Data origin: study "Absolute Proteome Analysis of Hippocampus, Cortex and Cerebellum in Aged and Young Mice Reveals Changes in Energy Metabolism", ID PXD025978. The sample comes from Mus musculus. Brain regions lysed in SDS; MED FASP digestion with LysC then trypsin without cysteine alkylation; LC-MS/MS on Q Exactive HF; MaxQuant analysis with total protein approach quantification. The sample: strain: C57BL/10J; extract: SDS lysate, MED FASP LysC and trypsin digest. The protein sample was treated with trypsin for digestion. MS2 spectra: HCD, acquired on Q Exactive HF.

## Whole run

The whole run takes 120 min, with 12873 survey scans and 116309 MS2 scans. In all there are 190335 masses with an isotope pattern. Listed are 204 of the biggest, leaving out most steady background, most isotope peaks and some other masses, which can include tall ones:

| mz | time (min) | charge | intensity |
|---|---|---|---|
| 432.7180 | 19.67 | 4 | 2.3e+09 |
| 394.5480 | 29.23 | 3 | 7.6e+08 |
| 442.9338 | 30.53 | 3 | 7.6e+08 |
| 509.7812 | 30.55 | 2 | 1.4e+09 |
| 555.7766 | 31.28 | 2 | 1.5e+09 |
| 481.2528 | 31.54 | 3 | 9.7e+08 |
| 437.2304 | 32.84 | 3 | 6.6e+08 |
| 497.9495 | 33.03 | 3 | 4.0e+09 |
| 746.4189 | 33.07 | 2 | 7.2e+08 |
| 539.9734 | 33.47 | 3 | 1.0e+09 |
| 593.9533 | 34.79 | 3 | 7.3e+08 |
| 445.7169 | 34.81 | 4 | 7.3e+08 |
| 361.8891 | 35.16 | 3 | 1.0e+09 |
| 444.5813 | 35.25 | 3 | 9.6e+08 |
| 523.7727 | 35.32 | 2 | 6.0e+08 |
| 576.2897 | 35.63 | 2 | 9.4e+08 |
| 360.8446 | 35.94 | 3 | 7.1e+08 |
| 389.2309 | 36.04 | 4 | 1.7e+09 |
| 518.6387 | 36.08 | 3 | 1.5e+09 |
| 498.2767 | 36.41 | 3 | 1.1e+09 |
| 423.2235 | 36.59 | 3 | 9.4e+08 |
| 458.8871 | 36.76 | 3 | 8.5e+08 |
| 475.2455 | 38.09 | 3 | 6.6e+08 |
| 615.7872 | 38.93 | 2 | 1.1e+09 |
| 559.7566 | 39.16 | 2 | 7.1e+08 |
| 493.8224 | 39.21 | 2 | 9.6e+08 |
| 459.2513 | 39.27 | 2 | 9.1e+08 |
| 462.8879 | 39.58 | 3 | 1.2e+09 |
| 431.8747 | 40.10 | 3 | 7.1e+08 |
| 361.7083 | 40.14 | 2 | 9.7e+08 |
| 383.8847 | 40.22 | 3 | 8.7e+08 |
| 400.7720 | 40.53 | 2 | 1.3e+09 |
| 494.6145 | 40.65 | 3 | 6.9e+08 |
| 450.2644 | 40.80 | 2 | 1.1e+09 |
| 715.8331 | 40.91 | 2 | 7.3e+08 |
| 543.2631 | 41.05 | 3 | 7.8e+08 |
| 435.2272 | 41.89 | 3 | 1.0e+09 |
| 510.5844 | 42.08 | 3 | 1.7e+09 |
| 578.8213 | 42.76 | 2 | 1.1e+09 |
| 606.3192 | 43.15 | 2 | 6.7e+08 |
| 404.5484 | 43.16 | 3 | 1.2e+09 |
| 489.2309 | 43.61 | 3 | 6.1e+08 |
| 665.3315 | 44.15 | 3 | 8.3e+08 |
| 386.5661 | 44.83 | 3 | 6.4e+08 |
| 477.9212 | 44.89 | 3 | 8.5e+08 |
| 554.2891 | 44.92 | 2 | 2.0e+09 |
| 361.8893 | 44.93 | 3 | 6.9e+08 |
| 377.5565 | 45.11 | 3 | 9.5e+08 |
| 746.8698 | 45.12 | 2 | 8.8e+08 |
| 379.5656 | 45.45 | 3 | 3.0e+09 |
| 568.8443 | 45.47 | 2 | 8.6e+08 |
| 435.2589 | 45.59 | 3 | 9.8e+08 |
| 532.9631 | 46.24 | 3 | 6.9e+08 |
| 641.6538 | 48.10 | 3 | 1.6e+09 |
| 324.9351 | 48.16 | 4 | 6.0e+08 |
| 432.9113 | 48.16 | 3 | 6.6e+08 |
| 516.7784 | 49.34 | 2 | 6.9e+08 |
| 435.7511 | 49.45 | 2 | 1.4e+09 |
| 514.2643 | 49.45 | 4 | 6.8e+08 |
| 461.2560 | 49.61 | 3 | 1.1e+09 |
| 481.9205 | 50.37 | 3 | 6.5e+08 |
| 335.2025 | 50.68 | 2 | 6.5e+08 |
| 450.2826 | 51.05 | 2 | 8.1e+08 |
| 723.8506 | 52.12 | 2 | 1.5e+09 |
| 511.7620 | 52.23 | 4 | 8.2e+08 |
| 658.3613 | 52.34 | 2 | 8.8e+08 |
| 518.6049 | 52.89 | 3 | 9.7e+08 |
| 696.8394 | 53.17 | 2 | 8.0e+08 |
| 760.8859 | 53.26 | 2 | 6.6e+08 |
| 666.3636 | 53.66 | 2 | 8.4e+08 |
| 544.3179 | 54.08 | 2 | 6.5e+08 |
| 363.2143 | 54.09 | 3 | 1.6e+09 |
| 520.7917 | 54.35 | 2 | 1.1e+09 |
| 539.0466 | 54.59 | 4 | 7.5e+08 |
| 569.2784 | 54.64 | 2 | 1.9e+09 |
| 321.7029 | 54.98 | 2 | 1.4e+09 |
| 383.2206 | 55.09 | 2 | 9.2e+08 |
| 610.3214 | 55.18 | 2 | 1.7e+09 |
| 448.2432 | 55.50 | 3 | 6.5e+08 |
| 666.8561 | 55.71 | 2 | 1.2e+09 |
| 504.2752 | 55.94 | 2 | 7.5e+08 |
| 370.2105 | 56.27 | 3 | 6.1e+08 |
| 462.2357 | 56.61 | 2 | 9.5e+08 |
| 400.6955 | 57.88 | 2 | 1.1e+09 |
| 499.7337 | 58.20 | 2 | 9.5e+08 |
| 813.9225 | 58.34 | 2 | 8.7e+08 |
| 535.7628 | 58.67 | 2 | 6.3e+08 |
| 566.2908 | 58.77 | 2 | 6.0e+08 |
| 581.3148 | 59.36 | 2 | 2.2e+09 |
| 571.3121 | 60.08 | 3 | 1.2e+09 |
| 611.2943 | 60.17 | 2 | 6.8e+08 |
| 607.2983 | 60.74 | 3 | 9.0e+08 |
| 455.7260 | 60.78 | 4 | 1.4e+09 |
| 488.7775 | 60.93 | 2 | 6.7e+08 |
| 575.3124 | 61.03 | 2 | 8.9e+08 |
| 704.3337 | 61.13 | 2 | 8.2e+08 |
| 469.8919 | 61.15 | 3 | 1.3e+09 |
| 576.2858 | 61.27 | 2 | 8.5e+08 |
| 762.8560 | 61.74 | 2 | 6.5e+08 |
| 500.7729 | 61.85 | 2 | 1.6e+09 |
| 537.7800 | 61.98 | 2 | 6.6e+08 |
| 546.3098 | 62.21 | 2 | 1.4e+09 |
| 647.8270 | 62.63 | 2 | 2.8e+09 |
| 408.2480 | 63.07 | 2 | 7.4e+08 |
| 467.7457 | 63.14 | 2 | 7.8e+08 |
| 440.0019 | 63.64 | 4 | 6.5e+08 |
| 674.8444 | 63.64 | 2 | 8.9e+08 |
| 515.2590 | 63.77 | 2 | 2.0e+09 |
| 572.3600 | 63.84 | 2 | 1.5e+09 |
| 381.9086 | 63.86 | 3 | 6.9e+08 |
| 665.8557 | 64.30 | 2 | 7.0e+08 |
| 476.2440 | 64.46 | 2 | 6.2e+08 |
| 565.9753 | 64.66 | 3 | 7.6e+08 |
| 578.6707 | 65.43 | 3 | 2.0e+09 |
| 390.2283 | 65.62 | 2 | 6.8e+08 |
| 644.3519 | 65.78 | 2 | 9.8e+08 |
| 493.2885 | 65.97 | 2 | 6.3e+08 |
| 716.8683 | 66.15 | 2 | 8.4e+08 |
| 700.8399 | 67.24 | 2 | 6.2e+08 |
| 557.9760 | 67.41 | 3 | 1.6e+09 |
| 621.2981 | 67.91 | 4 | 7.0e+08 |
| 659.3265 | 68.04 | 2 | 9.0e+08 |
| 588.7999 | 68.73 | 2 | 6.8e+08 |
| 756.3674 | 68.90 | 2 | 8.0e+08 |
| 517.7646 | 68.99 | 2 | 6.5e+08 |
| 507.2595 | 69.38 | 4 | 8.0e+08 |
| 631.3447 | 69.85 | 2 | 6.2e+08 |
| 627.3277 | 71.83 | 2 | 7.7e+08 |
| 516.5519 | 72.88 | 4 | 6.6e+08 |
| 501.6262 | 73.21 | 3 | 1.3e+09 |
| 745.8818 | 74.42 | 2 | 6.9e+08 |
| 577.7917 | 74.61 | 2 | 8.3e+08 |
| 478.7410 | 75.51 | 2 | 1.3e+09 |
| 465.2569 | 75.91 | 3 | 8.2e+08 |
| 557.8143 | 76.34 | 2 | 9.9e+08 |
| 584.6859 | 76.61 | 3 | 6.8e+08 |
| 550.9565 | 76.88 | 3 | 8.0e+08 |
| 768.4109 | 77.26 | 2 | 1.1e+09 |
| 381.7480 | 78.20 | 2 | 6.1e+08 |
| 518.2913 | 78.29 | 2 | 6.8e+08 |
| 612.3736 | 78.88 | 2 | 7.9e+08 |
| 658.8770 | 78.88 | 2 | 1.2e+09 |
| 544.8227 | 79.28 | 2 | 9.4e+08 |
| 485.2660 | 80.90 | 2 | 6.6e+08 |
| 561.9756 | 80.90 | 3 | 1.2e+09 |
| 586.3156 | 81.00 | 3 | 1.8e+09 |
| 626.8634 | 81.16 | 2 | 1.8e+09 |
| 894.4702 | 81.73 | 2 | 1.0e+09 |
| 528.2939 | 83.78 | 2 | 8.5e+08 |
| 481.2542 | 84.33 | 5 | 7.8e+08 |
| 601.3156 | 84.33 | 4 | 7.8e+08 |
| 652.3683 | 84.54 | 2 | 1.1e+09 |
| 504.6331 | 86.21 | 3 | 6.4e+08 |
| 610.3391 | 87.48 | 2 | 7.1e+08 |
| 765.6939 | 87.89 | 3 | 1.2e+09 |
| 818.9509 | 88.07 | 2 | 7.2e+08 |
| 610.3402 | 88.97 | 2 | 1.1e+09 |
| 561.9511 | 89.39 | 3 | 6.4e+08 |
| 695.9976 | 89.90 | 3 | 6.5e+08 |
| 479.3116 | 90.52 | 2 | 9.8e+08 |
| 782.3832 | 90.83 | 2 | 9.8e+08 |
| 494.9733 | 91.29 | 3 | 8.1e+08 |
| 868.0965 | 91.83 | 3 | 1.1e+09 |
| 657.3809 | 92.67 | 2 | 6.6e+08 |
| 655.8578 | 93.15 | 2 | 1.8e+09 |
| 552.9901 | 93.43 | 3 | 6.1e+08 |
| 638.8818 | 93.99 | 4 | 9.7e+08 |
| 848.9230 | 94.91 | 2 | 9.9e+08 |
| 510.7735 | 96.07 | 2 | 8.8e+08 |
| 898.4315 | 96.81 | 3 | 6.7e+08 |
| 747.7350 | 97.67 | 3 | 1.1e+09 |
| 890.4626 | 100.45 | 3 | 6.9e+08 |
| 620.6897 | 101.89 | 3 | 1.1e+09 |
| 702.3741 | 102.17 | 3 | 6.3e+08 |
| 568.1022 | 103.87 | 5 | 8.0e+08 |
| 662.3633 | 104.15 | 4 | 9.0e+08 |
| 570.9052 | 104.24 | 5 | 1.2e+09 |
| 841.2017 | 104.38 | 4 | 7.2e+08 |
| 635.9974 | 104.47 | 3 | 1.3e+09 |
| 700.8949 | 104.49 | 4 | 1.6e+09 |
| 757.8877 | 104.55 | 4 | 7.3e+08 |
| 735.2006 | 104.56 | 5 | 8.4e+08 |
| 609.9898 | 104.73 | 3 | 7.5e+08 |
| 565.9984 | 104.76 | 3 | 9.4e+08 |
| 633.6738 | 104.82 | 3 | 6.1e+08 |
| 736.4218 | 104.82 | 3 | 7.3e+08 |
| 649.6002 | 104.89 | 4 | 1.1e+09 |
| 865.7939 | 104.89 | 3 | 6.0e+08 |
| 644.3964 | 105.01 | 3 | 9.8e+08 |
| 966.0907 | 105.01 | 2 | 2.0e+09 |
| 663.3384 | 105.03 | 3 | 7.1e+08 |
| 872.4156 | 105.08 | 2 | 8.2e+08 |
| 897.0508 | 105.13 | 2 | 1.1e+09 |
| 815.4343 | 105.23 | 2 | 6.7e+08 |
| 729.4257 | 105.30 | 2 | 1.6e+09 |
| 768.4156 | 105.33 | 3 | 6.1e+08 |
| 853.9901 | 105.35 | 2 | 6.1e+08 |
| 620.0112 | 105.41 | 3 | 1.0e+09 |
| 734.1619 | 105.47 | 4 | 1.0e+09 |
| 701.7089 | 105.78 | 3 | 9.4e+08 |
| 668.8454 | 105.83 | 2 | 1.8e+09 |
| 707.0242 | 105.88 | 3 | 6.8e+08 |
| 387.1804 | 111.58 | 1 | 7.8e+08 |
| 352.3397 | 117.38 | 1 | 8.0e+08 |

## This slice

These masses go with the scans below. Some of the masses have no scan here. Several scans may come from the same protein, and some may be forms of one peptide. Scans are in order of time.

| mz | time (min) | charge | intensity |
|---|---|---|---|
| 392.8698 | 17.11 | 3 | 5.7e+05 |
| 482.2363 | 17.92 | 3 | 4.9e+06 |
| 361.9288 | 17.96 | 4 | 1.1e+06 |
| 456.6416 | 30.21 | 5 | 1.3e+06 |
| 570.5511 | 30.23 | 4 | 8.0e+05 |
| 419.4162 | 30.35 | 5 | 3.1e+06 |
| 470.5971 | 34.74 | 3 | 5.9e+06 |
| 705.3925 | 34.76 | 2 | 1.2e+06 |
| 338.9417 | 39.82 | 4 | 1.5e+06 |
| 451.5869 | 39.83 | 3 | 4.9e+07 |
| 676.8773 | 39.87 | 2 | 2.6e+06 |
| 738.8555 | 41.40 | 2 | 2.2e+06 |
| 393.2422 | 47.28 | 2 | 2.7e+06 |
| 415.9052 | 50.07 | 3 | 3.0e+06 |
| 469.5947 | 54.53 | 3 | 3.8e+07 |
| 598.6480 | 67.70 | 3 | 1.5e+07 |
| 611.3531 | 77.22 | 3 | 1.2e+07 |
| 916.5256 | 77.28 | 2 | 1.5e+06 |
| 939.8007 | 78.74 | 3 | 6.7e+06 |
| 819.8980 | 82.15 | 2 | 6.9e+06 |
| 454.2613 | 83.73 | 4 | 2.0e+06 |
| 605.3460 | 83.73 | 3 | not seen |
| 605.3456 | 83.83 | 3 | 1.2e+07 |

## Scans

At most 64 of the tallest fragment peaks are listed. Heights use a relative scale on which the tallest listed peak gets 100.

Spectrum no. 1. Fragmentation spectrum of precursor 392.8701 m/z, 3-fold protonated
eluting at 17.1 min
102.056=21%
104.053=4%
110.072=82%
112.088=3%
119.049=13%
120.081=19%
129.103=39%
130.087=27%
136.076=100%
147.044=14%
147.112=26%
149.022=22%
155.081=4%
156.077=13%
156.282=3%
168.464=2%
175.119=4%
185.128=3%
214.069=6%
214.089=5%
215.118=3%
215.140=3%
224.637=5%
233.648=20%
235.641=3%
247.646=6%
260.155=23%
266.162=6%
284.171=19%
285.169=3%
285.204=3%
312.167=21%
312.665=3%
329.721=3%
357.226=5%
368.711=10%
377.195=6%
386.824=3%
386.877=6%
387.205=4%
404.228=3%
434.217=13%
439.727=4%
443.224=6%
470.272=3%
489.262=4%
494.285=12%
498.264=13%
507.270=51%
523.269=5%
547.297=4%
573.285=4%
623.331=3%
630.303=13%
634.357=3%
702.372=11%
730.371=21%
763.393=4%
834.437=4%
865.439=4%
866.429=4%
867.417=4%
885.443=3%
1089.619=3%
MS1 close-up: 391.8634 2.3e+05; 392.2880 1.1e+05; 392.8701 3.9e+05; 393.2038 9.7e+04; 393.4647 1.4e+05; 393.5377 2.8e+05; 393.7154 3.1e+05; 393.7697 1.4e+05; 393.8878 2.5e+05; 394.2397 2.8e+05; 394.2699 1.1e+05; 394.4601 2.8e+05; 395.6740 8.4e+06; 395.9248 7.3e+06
Peptide: YGRVAGCSVHK
Assignment confidence: 0.99
Fragment assignments:
  136.076 imm. Y
  110.072 imm. H
  507.270 y10++
  129.103 y1-H2O+
  130.087 y1-NH3+
  147.112 y1+
  284.171 y2+
  630.303 y6+
  498.264 y10-H2O++
  266.162 y2-H2O+
  377.195 b3+
  573.285 y5+
  547.297 b5+
  235.641 y4++
  470.272 y4+
  112.088 imm. R-NH3

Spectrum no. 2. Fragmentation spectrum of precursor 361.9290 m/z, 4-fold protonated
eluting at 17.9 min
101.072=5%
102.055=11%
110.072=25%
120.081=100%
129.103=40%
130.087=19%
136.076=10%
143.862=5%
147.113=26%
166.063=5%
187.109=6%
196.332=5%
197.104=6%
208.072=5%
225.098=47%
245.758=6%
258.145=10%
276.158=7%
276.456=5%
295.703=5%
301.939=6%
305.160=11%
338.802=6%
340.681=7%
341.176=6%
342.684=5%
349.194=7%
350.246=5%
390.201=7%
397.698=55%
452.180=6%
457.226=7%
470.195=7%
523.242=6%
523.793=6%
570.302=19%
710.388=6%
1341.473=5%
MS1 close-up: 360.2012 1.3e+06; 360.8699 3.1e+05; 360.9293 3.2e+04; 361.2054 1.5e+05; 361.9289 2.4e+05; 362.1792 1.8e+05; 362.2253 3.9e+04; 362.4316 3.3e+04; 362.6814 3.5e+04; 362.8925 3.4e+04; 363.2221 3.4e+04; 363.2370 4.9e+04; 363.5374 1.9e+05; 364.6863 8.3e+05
Peptide: SHIDRANFNNEK
Assignment confidence: 0.99
Fragment assignments:
  120.081 imm. F
  397.698 b7++
  225.098 b2+
  129.103 y1-H2O+
  147.113 y1+
  110.072 imm. H
  130.087 y1-NH3+
  102.055 imm. E
  305.160 b5++
  258.145 y2-H2O+
  340.681 b6++
  390.201 y3+
  276.158 y2+
  197.104 a2+

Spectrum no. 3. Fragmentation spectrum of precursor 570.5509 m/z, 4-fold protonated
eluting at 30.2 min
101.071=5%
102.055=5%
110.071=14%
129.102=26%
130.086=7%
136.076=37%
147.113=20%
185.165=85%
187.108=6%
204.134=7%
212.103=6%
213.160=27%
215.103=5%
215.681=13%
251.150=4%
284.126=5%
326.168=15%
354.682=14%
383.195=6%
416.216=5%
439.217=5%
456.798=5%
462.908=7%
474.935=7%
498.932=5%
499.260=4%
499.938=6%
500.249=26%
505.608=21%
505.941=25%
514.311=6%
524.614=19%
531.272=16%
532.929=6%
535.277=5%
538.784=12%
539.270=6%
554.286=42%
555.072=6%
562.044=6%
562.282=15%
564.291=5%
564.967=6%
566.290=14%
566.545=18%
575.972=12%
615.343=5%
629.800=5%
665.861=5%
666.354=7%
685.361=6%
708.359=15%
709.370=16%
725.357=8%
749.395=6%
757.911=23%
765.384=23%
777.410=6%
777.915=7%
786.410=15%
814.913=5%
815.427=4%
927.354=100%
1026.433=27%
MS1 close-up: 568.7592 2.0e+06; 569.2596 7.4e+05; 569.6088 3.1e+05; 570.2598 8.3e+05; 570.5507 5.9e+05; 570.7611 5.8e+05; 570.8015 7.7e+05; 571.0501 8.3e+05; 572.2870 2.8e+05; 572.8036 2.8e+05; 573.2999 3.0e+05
Peptide: WRPNPGGPSTSDDSRRPRIK
Assignment confidence: 0.99
Fragment assignments:
  554.286 b4+
  129.102 y1-H2O+
  505.941 y13+++ M+1
  765.384 b7+
  757.911 y13++
  505.608 y13+++
  147.113 y1+
  524.614 y14+++
  566.545 precursor-NH3++++ M+1
  709.370 y12++
  708.359 b6+
  326.168 b5++
  786.410 y14++
  566.290 precursor-NH3++++
  354.682 b6++
  575.972 y16+++
  777.915 y14-NH3++
  130.086 y1-NH3+
  777.410 y14-H2O++
  212.103 internal PGG
  383.195 b7++
  514.311 y8++
  749.395 y13-NH3++
  456.798 y7++
  615.343 y10++
  665.861 y11++
  814.913 y15++

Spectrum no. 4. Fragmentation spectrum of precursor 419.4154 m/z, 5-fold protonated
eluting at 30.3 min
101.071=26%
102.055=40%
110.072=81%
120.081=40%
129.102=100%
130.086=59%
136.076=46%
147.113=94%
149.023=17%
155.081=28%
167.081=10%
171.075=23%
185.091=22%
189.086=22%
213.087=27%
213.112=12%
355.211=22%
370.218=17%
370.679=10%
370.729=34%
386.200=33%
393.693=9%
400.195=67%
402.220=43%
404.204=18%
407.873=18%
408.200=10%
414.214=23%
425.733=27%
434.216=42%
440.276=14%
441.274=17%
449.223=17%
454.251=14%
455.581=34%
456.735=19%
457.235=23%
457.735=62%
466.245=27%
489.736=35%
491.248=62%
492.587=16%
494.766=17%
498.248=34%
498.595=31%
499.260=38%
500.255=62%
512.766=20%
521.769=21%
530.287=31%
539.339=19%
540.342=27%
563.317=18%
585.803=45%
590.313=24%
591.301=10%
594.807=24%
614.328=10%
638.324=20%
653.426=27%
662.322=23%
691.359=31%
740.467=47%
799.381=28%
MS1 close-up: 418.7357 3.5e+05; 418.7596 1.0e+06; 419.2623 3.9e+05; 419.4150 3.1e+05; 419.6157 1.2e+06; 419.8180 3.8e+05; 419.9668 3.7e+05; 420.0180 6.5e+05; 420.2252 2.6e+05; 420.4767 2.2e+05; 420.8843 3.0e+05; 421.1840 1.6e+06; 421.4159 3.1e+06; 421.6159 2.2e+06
Peptide: no confident match

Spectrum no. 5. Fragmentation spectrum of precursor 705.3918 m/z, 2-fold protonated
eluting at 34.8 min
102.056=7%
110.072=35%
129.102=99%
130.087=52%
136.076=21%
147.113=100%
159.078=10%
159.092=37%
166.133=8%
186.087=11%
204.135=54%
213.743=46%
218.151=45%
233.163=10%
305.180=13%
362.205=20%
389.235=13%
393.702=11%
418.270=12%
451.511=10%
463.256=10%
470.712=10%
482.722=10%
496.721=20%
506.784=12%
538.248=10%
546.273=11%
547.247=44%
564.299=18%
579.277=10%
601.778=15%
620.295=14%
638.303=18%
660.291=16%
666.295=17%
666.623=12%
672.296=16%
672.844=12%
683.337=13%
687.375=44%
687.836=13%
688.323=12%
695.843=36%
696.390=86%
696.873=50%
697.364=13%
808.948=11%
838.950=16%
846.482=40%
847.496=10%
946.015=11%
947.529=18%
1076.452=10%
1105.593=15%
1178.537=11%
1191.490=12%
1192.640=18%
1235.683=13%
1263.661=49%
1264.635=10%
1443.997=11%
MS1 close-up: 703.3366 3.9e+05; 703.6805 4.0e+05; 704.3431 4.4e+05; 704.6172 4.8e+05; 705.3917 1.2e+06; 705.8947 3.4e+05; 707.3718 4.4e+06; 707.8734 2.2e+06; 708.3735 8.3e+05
Peptide: LFARSTAVTTGSAK
Assignment confidence: 0.90
Fragment assignments:
  147.113 y1+
  129.102 y1-H2O+
  696.390 precursor-H2O++
  130.087 y1-NH3+
  696.873 precursor-NH3++
  1263.661 b13+
  218.151 y2+
  846.482 b8+
  362.205 y4+
  564.299 y6+
  947.529 b9+
  1192.640 b12+
  1105.593 b11+
  305.180 y3+
  463.256 y5+
  233.163 a2+

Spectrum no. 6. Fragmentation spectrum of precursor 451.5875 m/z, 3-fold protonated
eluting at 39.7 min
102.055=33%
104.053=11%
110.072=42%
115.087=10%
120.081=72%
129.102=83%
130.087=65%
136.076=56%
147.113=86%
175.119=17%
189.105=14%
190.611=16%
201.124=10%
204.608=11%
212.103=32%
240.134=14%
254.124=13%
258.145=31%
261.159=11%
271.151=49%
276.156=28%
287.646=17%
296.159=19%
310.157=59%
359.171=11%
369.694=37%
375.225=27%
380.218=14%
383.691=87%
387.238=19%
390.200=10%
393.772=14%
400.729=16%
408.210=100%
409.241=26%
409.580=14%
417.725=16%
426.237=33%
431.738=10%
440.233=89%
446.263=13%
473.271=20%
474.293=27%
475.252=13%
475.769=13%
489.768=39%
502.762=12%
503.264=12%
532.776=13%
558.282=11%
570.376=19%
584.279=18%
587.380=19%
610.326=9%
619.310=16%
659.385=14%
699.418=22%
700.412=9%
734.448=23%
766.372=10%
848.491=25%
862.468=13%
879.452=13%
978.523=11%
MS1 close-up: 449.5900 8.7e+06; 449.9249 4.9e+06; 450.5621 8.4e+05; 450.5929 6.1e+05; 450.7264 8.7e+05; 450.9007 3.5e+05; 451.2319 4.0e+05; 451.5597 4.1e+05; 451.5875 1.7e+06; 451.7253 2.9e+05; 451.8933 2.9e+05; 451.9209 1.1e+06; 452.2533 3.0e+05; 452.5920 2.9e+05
Peptide: NRHPNFLVVEK
Assignment confidence: 0.99
Fragment assignments:
  408.210 b3+
  440.233 b7++
  383.691 b6++
  147.113 y1+
  129.102 y1-H2O+
  120.081 imm. F
  130.087 y1-NH3+
  310.157 b5++
  271.151 b2+
  110.072 imm. H
  489.768 b8++
  102.055 imm. E
  212.103 internal PN
  258.145 y2-H2O+
  276.156 y2+
  474.293 y4+
  375.225 y3+
  848.491 y7+
  734.448 y6+
  473.271 y8++
  587.380 y5+
  619.310 b5+
  380.218 a3+
  879.452 b7+
  254.124 b2-NH3+
  359.171 internal PNF
  978.523 b8+
  261.159 internal FL
  204.608 b3++
  766.372 b6+
  390.200 b3-H2O+

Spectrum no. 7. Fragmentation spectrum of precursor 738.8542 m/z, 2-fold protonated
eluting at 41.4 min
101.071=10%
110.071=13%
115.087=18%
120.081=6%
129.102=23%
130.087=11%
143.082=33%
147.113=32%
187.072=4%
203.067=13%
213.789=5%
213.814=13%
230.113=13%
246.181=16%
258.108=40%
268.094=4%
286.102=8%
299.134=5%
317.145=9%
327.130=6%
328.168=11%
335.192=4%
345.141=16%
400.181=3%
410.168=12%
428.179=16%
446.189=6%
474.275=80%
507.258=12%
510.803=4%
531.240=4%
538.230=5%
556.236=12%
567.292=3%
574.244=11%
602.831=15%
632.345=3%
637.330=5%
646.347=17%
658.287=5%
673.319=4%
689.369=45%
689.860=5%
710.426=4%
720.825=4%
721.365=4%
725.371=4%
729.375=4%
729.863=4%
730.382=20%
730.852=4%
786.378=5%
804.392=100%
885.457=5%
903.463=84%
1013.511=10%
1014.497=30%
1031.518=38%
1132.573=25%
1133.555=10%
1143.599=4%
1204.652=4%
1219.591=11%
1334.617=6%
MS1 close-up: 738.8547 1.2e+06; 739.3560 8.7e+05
Peptide: AADSTQVDGGTPMVK
Assignment confidence: 0.99
Fragment assignments:
  804.392 y8+
  903.463 y9+
  474.275 y4+
  689.369 y7+
  258.108 b3+
  1031.518 y10+
  143.082 b2+
  147.113 y1+
  1014.497 y10-NH3+
  1132.573 y11+
  129.102 y1-H2O+
  115.087 a2+
  345.141 b4+
  246.181 y2+
  428.179 b5-H2O+
  230.113 a3+
  203.067 internal DS
  507.258 y10-H2O++
  556.236 b6-H2O+
  130.087 y1-NH3+
  1219.591 y12+
  574.244 b6+
  328.168 internal PMV
  1013.511 y10-H2O+
  101.071 imm. Q
  317.145 a4+
  327.130 b4-H2O+
  1334.617 y13+
  446.189 b5+
  885.457 y9-H2O+
  786.378 y8-H2O+
  673.319 b7+
  187.072 internal AD
  400.181 internal QVDG
  632.345 y6+

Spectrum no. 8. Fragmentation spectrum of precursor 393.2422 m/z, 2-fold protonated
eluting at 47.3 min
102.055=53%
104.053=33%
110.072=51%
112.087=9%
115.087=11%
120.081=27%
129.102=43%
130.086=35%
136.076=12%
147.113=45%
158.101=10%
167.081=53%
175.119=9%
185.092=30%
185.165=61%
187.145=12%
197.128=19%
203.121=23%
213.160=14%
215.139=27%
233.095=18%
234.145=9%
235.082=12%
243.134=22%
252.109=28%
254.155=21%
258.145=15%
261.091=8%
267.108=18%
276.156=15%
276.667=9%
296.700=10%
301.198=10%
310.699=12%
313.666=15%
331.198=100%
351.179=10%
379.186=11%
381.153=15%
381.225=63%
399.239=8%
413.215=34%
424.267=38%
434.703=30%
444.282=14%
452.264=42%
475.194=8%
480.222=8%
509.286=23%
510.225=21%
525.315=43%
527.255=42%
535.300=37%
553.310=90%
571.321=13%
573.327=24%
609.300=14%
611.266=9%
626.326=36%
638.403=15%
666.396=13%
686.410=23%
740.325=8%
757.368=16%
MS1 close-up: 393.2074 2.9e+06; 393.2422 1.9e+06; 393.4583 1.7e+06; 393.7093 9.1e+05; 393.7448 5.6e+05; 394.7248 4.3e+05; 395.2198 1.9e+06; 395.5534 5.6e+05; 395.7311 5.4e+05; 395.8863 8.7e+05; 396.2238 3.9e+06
Peptide: VLEIPSK
Assignment confidence: 0.99
Fragment assignments:
  331.198 y3+
  185.165 a2+
  102.055 imm. E
  147.113 y1+
  129.102 y1-H2O+
  130.086 y1-NH3+
  573.327 y5+
  686.410 y6+
  444.282 y4+
  213.160 b2+
  234.145 y2+

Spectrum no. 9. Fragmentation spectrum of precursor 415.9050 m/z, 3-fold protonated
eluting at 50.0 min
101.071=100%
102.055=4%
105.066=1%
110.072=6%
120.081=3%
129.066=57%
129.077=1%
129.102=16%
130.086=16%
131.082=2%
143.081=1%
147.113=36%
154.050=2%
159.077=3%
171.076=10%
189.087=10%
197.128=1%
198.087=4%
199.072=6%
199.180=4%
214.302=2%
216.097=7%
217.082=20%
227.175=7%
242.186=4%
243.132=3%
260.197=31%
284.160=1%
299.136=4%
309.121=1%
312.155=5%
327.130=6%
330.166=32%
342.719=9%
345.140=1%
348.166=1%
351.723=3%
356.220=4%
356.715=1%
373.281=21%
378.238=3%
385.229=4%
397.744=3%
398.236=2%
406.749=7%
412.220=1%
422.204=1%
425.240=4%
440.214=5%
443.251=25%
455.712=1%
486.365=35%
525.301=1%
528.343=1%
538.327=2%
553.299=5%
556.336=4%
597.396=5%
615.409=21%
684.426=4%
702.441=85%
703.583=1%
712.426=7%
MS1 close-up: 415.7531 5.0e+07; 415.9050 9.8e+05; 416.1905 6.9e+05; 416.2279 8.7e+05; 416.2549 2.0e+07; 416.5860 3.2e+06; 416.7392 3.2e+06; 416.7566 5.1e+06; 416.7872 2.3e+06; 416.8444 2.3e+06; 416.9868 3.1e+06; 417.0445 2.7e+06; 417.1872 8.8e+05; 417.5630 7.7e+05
Peptide: unidentified

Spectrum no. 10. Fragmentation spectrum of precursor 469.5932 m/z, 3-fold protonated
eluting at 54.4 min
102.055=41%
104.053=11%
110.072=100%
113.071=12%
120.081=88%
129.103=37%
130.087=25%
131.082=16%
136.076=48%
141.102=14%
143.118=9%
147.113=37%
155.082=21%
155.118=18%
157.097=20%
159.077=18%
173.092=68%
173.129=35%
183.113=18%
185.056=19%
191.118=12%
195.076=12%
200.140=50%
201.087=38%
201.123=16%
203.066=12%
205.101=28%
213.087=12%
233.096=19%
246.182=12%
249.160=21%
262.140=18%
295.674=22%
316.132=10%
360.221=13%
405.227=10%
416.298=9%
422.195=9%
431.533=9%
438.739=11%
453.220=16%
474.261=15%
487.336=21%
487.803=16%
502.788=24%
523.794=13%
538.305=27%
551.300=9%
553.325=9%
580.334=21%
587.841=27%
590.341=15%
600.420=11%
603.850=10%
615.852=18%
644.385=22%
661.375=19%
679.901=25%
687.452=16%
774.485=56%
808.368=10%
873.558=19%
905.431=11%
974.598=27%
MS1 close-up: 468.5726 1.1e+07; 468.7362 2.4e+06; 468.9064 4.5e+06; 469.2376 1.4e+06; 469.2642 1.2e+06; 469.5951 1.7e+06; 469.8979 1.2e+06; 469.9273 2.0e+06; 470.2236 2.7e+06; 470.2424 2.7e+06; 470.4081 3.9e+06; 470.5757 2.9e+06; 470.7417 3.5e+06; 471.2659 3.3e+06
Peptide: AETMTVSSLAIRK
Assignment confidence: 0.99
Fragment assignments:
  173.092 a2+
  774.485 y7+
  200.140 y3-NH3++
  102.055 imm. E
  201.087 b2+
  147.113 y1+
  129.103 y1-H2O+
  974.598 y9+
  130.087 y1-NH3+
  487.336 y4+
  873.558 y8+
  487.803 y9++
  687.452 y6+
  600.420 y5+
  104.053 imm. M
  603.850 y11++
  416.298 y3+
  553.325 y10++

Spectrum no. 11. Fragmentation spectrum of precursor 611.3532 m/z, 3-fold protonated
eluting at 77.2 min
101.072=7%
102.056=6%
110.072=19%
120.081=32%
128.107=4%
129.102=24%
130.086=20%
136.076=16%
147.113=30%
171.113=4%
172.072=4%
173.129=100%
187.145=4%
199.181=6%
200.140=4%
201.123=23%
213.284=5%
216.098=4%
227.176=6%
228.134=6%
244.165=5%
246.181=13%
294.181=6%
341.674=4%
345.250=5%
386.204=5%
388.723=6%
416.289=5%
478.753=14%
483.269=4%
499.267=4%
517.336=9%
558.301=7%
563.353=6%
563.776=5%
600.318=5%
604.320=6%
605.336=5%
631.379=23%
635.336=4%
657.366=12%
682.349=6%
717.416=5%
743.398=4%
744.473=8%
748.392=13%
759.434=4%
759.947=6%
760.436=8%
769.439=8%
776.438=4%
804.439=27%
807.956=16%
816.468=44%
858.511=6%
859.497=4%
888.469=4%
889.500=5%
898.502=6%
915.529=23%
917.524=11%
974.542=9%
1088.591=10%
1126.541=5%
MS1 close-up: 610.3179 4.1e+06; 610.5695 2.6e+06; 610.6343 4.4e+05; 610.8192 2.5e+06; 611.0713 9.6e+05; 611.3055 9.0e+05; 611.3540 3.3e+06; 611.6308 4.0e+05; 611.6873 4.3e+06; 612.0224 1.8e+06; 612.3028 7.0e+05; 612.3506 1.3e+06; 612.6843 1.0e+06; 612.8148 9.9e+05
Peptide: SINSRVFIGNLNTAVVK
Assignment confidence: 0.99
Fragment assignments:
  173.129 y3++
  816.468 y15++
  120.081 imm. F
  147.113 y1+
  804.439 b7+
  129.102 y1-H2O+
  631.379 y6+
  915.529 y9+
  201.123 b2+
  130.086 y1-NH3+
  807.956 y15-NH3++
  246.181 y2+
  657.366 b6+
  917.524 b8+
  1088.591 b10+
  517.336 y5+
  974.542 b9+
  744.473 y7+
  558.301 b5+
  858.511 y8+
  898.502 y9-NH3+
  228.134 internal IN
  345.250 y3+
  416.289 y4+
  386.204 internal NTAV
  216.098 internal NT
  171.113 internal IG
  172.072 internal GN
  200.140 internal IN-CO
  759.434 y14++

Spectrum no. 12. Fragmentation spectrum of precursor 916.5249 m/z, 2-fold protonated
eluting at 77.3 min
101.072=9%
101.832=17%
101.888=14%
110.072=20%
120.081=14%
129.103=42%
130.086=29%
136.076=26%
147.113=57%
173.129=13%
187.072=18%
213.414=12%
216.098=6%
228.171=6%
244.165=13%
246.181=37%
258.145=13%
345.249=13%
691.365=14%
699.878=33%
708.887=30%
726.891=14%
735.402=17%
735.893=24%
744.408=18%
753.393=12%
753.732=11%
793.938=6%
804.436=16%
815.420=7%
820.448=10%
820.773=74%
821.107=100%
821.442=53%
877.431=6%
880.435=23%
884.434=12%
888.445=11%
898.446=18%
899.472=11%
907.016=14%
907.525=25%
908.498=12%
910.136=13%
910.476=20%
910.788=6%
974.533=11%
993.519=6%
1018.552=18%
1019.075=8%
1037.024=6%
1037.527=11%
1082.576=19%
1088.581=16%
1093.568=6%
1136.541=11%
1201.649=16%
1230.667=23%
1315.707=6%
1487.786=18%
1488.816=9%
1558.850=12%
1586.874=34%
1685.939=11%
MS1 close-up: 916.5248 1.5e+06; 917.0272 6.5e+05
Same neutral mass as scan 11, at another charge and at about the same time. Shared peaks include that scan's b7+, b9+, b10+, y1+, y2+ and y3+.
Peptide: SINSRVFIGNLNTAVVK
Assignment confidence: 0.99
Fragment assignments:
  147.113 y1+
  129.103 y1-H2O+
  246.181 y2+
  1586.874 b15+
  699.878 b13-H2O++
  708.887 b13++
  130.086 y1-NH3+
  907.525 precursor-H2O++
  735.893 b14-NH3++
  744.408 b14++
  1487.786 b14+
  735.402 b14-H2O++
  1088.581 b10+
  1201.649 b11+
  804.436 b7+
  120.081 imm. F
  345.249 y3+
  173.129 a2+
  1685.939 b16+
  974.533 b9+
  793.938 b15++
  228.171 y2-H2O+
  1315.707 b12+

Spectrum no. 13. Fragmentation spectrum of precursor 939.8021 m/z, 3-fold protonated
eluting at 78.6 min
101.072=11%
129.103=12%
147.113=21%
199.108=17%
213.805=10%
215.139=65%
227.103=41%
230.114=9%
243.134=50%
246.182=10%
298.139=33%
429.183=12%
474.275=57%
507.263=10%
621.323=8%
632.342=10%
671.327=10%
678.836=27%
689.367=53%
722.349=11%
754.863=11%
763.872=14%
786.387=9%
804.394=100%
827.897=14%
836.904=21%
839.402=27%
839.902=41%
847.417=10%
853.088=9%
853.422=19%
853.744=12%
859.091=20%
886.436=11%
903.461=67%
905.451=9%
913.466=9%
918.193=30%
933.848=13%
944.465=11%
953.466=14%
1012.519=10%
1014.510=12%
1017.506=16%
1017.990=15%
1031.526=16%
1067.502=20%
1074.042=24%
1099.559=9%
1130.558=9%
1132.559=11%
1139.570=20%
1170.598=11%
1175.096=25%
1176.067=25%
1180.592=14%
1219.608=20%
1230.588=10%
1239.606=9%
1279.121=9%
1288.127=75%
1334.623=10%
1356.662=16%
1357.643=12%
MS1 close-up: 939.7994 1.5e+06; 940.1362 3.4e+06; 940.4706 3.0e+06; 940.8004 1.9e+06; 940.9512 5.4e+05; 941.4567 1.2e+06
Relative to scan 7, the neutral mass is about 1340.69 Da heavier. The peaks in common include scan 7's y6+, y7+, y8+, y9+, y10+, y11+, y12+ and y13+.
Peptide: IEPEAMLQSRVSAADSTQVDGGTPMVK
Assignment confidence: 0.99
Fragment assignments:
  804.394 y8+
  1288.127 y25++
  903.461 y9+
  215.139 a2+
  474.275 y4+
  689.367 y7+
  243.134 b2+
  227.103 internal EP
  298.139 internal PEA
  1175.096 y23++
  1074.042 y21++
  147.113 y1+
  859.091 y25+++
  1139.570 y22++
  1219.608 y12+
  199.108 internal TP
  1017.506 y20++
  1031.526 y10+
  953.466 y19++
  129.103 y1-H2O+
  1014.510 y10-NH3+
  429.183 internal PEAM
  944.465 y19-H2O++
  886.436 y9-NH3+
  1132.559 y11+
  101.072 imm. Q
  246.182 y2+
  507.263 y10-H2O++
  1334.623 y13+
  632.342 y6+
  1230.588 y24-H2O++
  1130.558 y22-H2O++
  1279.121 y25-H2O++
  786.387 y8-H2O+
  230.114 internal TQ
  1239.606 y24++

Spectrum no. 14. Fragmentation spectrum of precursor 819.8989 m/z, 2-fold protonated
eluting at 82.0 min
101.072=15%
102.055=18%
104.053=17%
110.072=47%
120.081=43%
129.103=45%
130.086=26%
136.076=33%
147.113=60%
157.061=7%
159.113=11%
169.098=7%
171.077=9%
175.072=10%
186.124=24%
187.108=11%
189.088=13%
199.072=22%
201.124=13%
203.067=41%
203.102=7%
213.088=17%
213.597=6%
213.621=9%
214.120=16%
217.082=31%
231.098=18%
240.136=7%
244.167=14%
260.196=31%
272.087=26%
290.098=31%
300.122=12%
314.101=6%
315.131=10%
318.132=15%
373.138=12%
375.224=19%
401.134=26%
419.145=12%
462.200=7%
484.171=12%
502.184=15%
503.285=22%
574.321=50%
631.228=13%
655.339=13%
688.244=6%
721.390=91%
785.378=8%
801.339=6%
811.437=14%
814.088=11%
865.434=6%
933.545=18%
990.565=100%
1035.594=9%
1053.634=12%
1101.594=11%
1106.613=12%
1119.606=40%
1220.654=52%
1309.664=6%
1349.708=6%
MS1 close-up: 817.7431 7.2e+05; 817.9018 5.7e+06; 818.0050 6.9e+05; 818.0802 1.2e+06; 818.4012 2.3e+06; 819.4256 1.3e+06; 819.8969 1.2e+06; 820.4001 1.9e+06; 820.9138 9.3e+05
Peptide: SDSETEGLVFAQDLK
Assignment confidence: 0.99
Fragment assignments:
  990.565 y9+
  721.390 y6+
  147.113 y1+
  1220.654 y11+
  574.321 y5+
  129.103 y1-H2O+
  120.081 imm. F
  203.067 b2+
  1119.606 y10+
  217.082 internal SE
  260.196 y2+
  290.098 b3+
  272.087 b3-H2O+
  401.134 b4-H2O+
  130.086 y1-NH3+
  503.285 y4+
  199.072 internal SE-H2O
  375.224 y3+
  102.055 imm. E
  231.098 internal ET
  933.545 y8+
  213.088 internal ET-H2O
  101.072 imm. Q
  318.132 internal SET
  502.184 b5-H2O+
  631.228 b6-H2O+
  189.088 internal SE-CO
  300.122 internal SET-H2O
  419.145 b4+
  1101.594 y10-H2O+
  175.072 a2+
  315.131 internal AQD
  462.200 internal FAQD
  203.102 internal ET-CO
  1349.708 y12+
  688.244 b7-H2O+

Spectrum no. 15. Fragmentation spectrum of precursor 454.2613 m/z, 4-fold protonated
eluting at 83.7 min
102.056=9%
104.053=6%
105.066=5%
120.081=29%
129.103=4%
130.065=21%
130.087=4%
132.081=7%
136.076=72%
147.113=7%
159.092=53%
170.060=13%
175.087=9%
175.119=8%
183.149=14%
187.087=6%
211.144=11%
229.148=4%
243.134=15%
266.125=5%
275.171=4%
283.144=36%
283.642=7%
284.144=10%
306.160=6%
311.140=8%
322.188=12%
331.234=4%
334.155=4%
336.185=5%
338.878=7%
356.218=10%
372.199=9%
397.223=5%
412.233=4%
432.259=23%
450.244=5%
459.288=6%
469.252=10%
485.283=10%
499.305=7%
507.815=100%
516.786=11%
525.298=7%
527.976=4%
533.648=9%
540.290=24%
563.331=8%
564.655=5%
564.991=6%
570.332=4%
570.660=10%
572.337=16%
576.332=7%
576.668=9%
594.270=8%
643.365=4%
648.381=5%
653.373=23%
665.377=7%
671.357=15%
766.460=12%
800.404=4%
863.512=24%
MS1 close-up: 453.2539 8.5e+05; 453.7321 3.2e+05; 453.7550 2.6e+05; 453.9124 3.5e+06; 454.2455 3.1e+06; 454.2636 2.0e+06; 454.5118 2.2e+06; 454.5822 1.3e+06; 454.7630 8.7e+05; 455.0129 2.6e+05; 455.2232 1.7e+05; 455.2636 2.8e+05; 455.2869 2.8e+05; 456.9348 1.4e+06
Peptide: SQRLWEPLRVVFQR
Assignment confidence: 0.99
Fragment assignments:
  507.815 y8++
  159.092 imm. W
  120.081 imm. F
  572.337 y9++
  671.357 b5+
  485.283 b4+
  533.648 y12+++
  102.056 imm. E
  576.668 y13+++ M+1
  372.199 b3+
  563.331 y9-H2O++
  175.119 y1+
  665.377 y10++
  338.878 y8+++
  576.332 y13+++
  499.305 y8-NH3++
  459.288 y7++
  450.244 y3+
  648.381 y5+
  336.185 b5++
  643.365 a5+
  800.404 b6+

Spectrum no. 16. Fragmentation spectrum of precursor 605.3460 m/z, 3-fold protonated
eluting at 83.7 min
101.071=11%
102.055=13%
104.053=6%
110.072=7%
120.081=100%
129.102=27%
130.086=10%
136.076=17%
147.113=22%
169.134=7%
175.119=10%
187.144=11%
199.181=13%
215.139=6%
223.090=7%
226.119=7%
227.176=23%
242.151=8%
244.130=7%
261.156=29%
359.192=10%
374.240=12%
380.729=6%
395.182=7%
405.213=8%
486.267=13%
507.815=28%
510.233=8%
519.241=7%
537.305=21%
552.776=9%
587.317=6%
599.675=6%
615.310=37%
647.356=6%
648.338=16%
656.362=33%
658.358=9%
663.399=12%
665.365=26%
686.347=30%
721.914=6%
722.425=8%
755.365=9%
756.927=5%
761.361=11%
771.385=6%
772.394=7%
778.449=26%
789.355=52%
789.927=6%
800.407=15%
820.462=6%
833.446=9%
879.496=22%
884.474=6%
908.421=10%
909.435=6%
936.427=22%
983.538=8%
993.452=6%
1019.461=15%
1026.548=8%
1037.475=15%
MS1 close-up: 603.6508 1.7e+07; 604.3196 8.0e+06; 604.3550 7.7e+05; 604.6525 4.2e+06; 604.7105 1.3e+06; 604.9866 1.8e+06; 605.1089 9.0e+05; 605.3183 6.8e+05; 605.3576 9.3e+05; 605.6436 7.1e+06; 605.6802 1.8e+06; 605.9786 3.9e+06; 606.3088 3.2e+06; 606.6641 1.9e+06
The same neutral mass as scan 15, in a different charge state and at about the same time. The peaks in common include that scan's b6+, y1+, y8++ and y10++.
Peptide: SQRLWEPLRVVFQR
Assignment confidence: 0.90
Fragment assignments:
  120.081 imm. F
  656.362 y10-H2O++
  507.815 y8++
  665.365 y10++
  800.407 b6+
  102.055 imm. E
  101.071 imm. Q
  175.119 y1+
  820.462 b13++
  721.914 y11++
  599.675 precursor-NH3+++
Likely interfering peptide: RSIEEACFTLQYLNK [z=3] - y1+ 147.113, y2+ 261.156, y3+ 374.240, b4+ 486.267, y4+ 537.305, b5+ 615.310, b6+ 686.347, y6+ 778.449, b7+ 789.355, y7+ 879.496, b8+ 936.427, b9+ 1037.475

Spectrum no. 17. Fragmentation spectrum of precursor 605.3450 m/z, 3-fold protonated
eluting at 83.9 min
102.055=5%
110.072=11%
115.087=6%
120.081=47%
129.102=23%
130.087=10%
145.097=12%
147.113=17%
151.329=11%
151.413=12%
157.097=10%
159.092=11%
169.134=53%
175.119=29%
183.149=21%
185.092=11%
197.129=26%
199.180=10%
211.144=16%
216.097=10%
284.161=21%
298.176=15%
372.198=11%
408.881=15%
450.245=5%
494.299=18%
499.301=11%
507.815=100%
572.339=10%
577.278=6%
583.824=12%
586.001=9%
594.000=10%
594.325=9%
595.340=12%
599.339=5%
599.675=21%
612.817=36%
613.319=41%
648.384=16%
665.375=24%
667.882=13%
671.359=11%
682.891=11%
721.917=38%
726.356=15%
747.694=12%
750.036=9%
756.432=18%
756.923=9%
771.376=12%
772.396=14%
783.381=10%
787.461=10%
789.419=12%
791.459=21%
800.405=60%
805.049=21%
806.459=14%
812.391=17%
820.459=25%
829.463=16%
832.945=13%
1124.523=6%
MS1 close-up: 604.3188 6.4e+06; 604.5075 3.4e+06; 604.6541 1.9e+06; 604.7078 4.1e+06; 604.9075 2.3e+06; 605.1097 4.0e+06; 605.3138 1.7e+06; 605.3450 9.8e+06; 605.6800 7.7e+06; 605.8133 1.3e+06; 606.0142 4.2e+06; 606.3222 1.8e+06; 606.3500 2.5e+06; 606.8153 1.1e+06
The same neutral mass as scan 15, in a different charge state and at about the same time. Shared peaks include that scan's b5+, b6+, y1+, y3+, y5+, y8++, y9++ and y10++.
Peptide: SQRLWEPLRVVFQR
Assignment confidence: 0.99
Fragment assignments:
  507.815 y8++
  800.405 b6+
  120.081 imm. F
  721.917 y11++
  175.119 y1+
  820.459 b13++
  665.375 y10++
  599.675 precursor-NH3+++
  183.149 internal PL-CO
  791.459 y12-NH3++
  756.432 b12++
  211.144 internal PL
  648.384 y5+
  583.824 b9++
  372.198 b3+
  682.891 b11++
  159.092 imm. W
  499.301 y8-NH3++
  671.359 b5+
  783.381 b6-NH3+
  216.097 b2+
  572.339 y9++
  787.461 y6-NH3+
  102.055 imm. E
  599.339 precursor-H2O+++
  450.245 y3+

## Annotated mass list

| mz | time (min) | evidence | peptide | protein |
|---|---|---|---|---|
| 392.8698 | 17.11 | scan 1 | YGRVAGCSVHK | Raly |
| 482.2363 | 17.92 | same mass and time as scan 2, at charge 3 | SHIDRANFNNEK | Acyp1 |
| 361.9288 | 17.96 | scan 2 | SHIDRANFNNEK | Acyp1 |
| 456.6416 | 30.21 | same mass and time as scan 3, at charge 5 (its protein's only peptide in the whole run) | WRPNPGGPSTSDDSRRPRIK | Zcrb1 (rests on one peptide) |
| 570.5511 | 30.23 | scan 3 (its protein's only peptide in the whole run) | WRPNPGGPSTSDDSRRPRIK | Zcrb1 (rests on one peptide) |
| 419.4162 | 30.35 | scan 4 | unknown | - |
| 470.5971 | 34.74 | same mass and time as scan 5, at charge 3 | LFARSTAVTTGSAK | Raly |
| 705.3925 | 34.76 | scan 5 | LFARSTAVTTGSAK | Raly |
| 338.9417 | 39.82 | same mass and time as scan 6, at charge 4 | NRHPNFLVVEK | Atp6v1f |
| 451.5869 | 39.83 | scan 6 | NRHPNFLVVEK | Atp6v1f |
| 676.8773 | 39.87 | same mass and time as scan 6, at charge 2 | NRHPNFLVVEK | Atp6v1f |
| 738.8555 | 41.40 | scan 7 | AADSTQVDGGTPMVK | Epb41l1 |
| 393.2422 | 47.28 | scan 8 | VLEIPSK | Atp6v1f |
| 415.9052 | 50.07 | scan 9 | unknown | - |
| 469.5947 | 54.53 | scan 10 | AETMTVSSLAIRK | Epb41l1 |
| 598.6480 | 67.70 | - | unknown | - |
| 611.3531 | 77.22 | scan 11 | SINSRVFIGNLNTAVVK | Raly |
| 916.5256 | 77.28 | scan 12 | SINSRVFIGNLNTAVVK | Raly |
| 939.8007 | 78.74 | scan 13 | IEPEAMLQSRVSAADSTQVDGGTPMVK | Epb41l1 |
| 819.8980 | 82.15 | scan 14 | SDSETEGLVFAQDLK | Epb41l1 |
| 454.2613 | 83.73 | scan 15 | SQRLWEPLRVVFQR | Mrgprf |
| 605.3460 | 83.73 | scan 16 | SQRLWEPLRVVFQR | Mrgprf |
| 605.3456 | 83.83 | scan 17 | SQRLWEPLRVVFQR | Mrgprf |

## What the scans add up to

- Scans 1, 5, 11 and 12: 3 peptides of RNA-binding protein Raly (Raly, Q64012). These scans cover residues 18-34, 45-55 and 166-179 of its 312 residues.
- Scans 6 and 8: 2 peptides of V-type proton ATPase subunit F (Atp6v1f, Q9D1K2). These scans cover residues 31-41 and 88-94 of its 119 residues.
- Scans 7, 10, 13 and 14: 4 peptides of Band 4.1-like protein 1 (Epb41l1, Q9Z2H5). These scans cover residues 648-662, 696-708 and 710-736 of its 879 residues.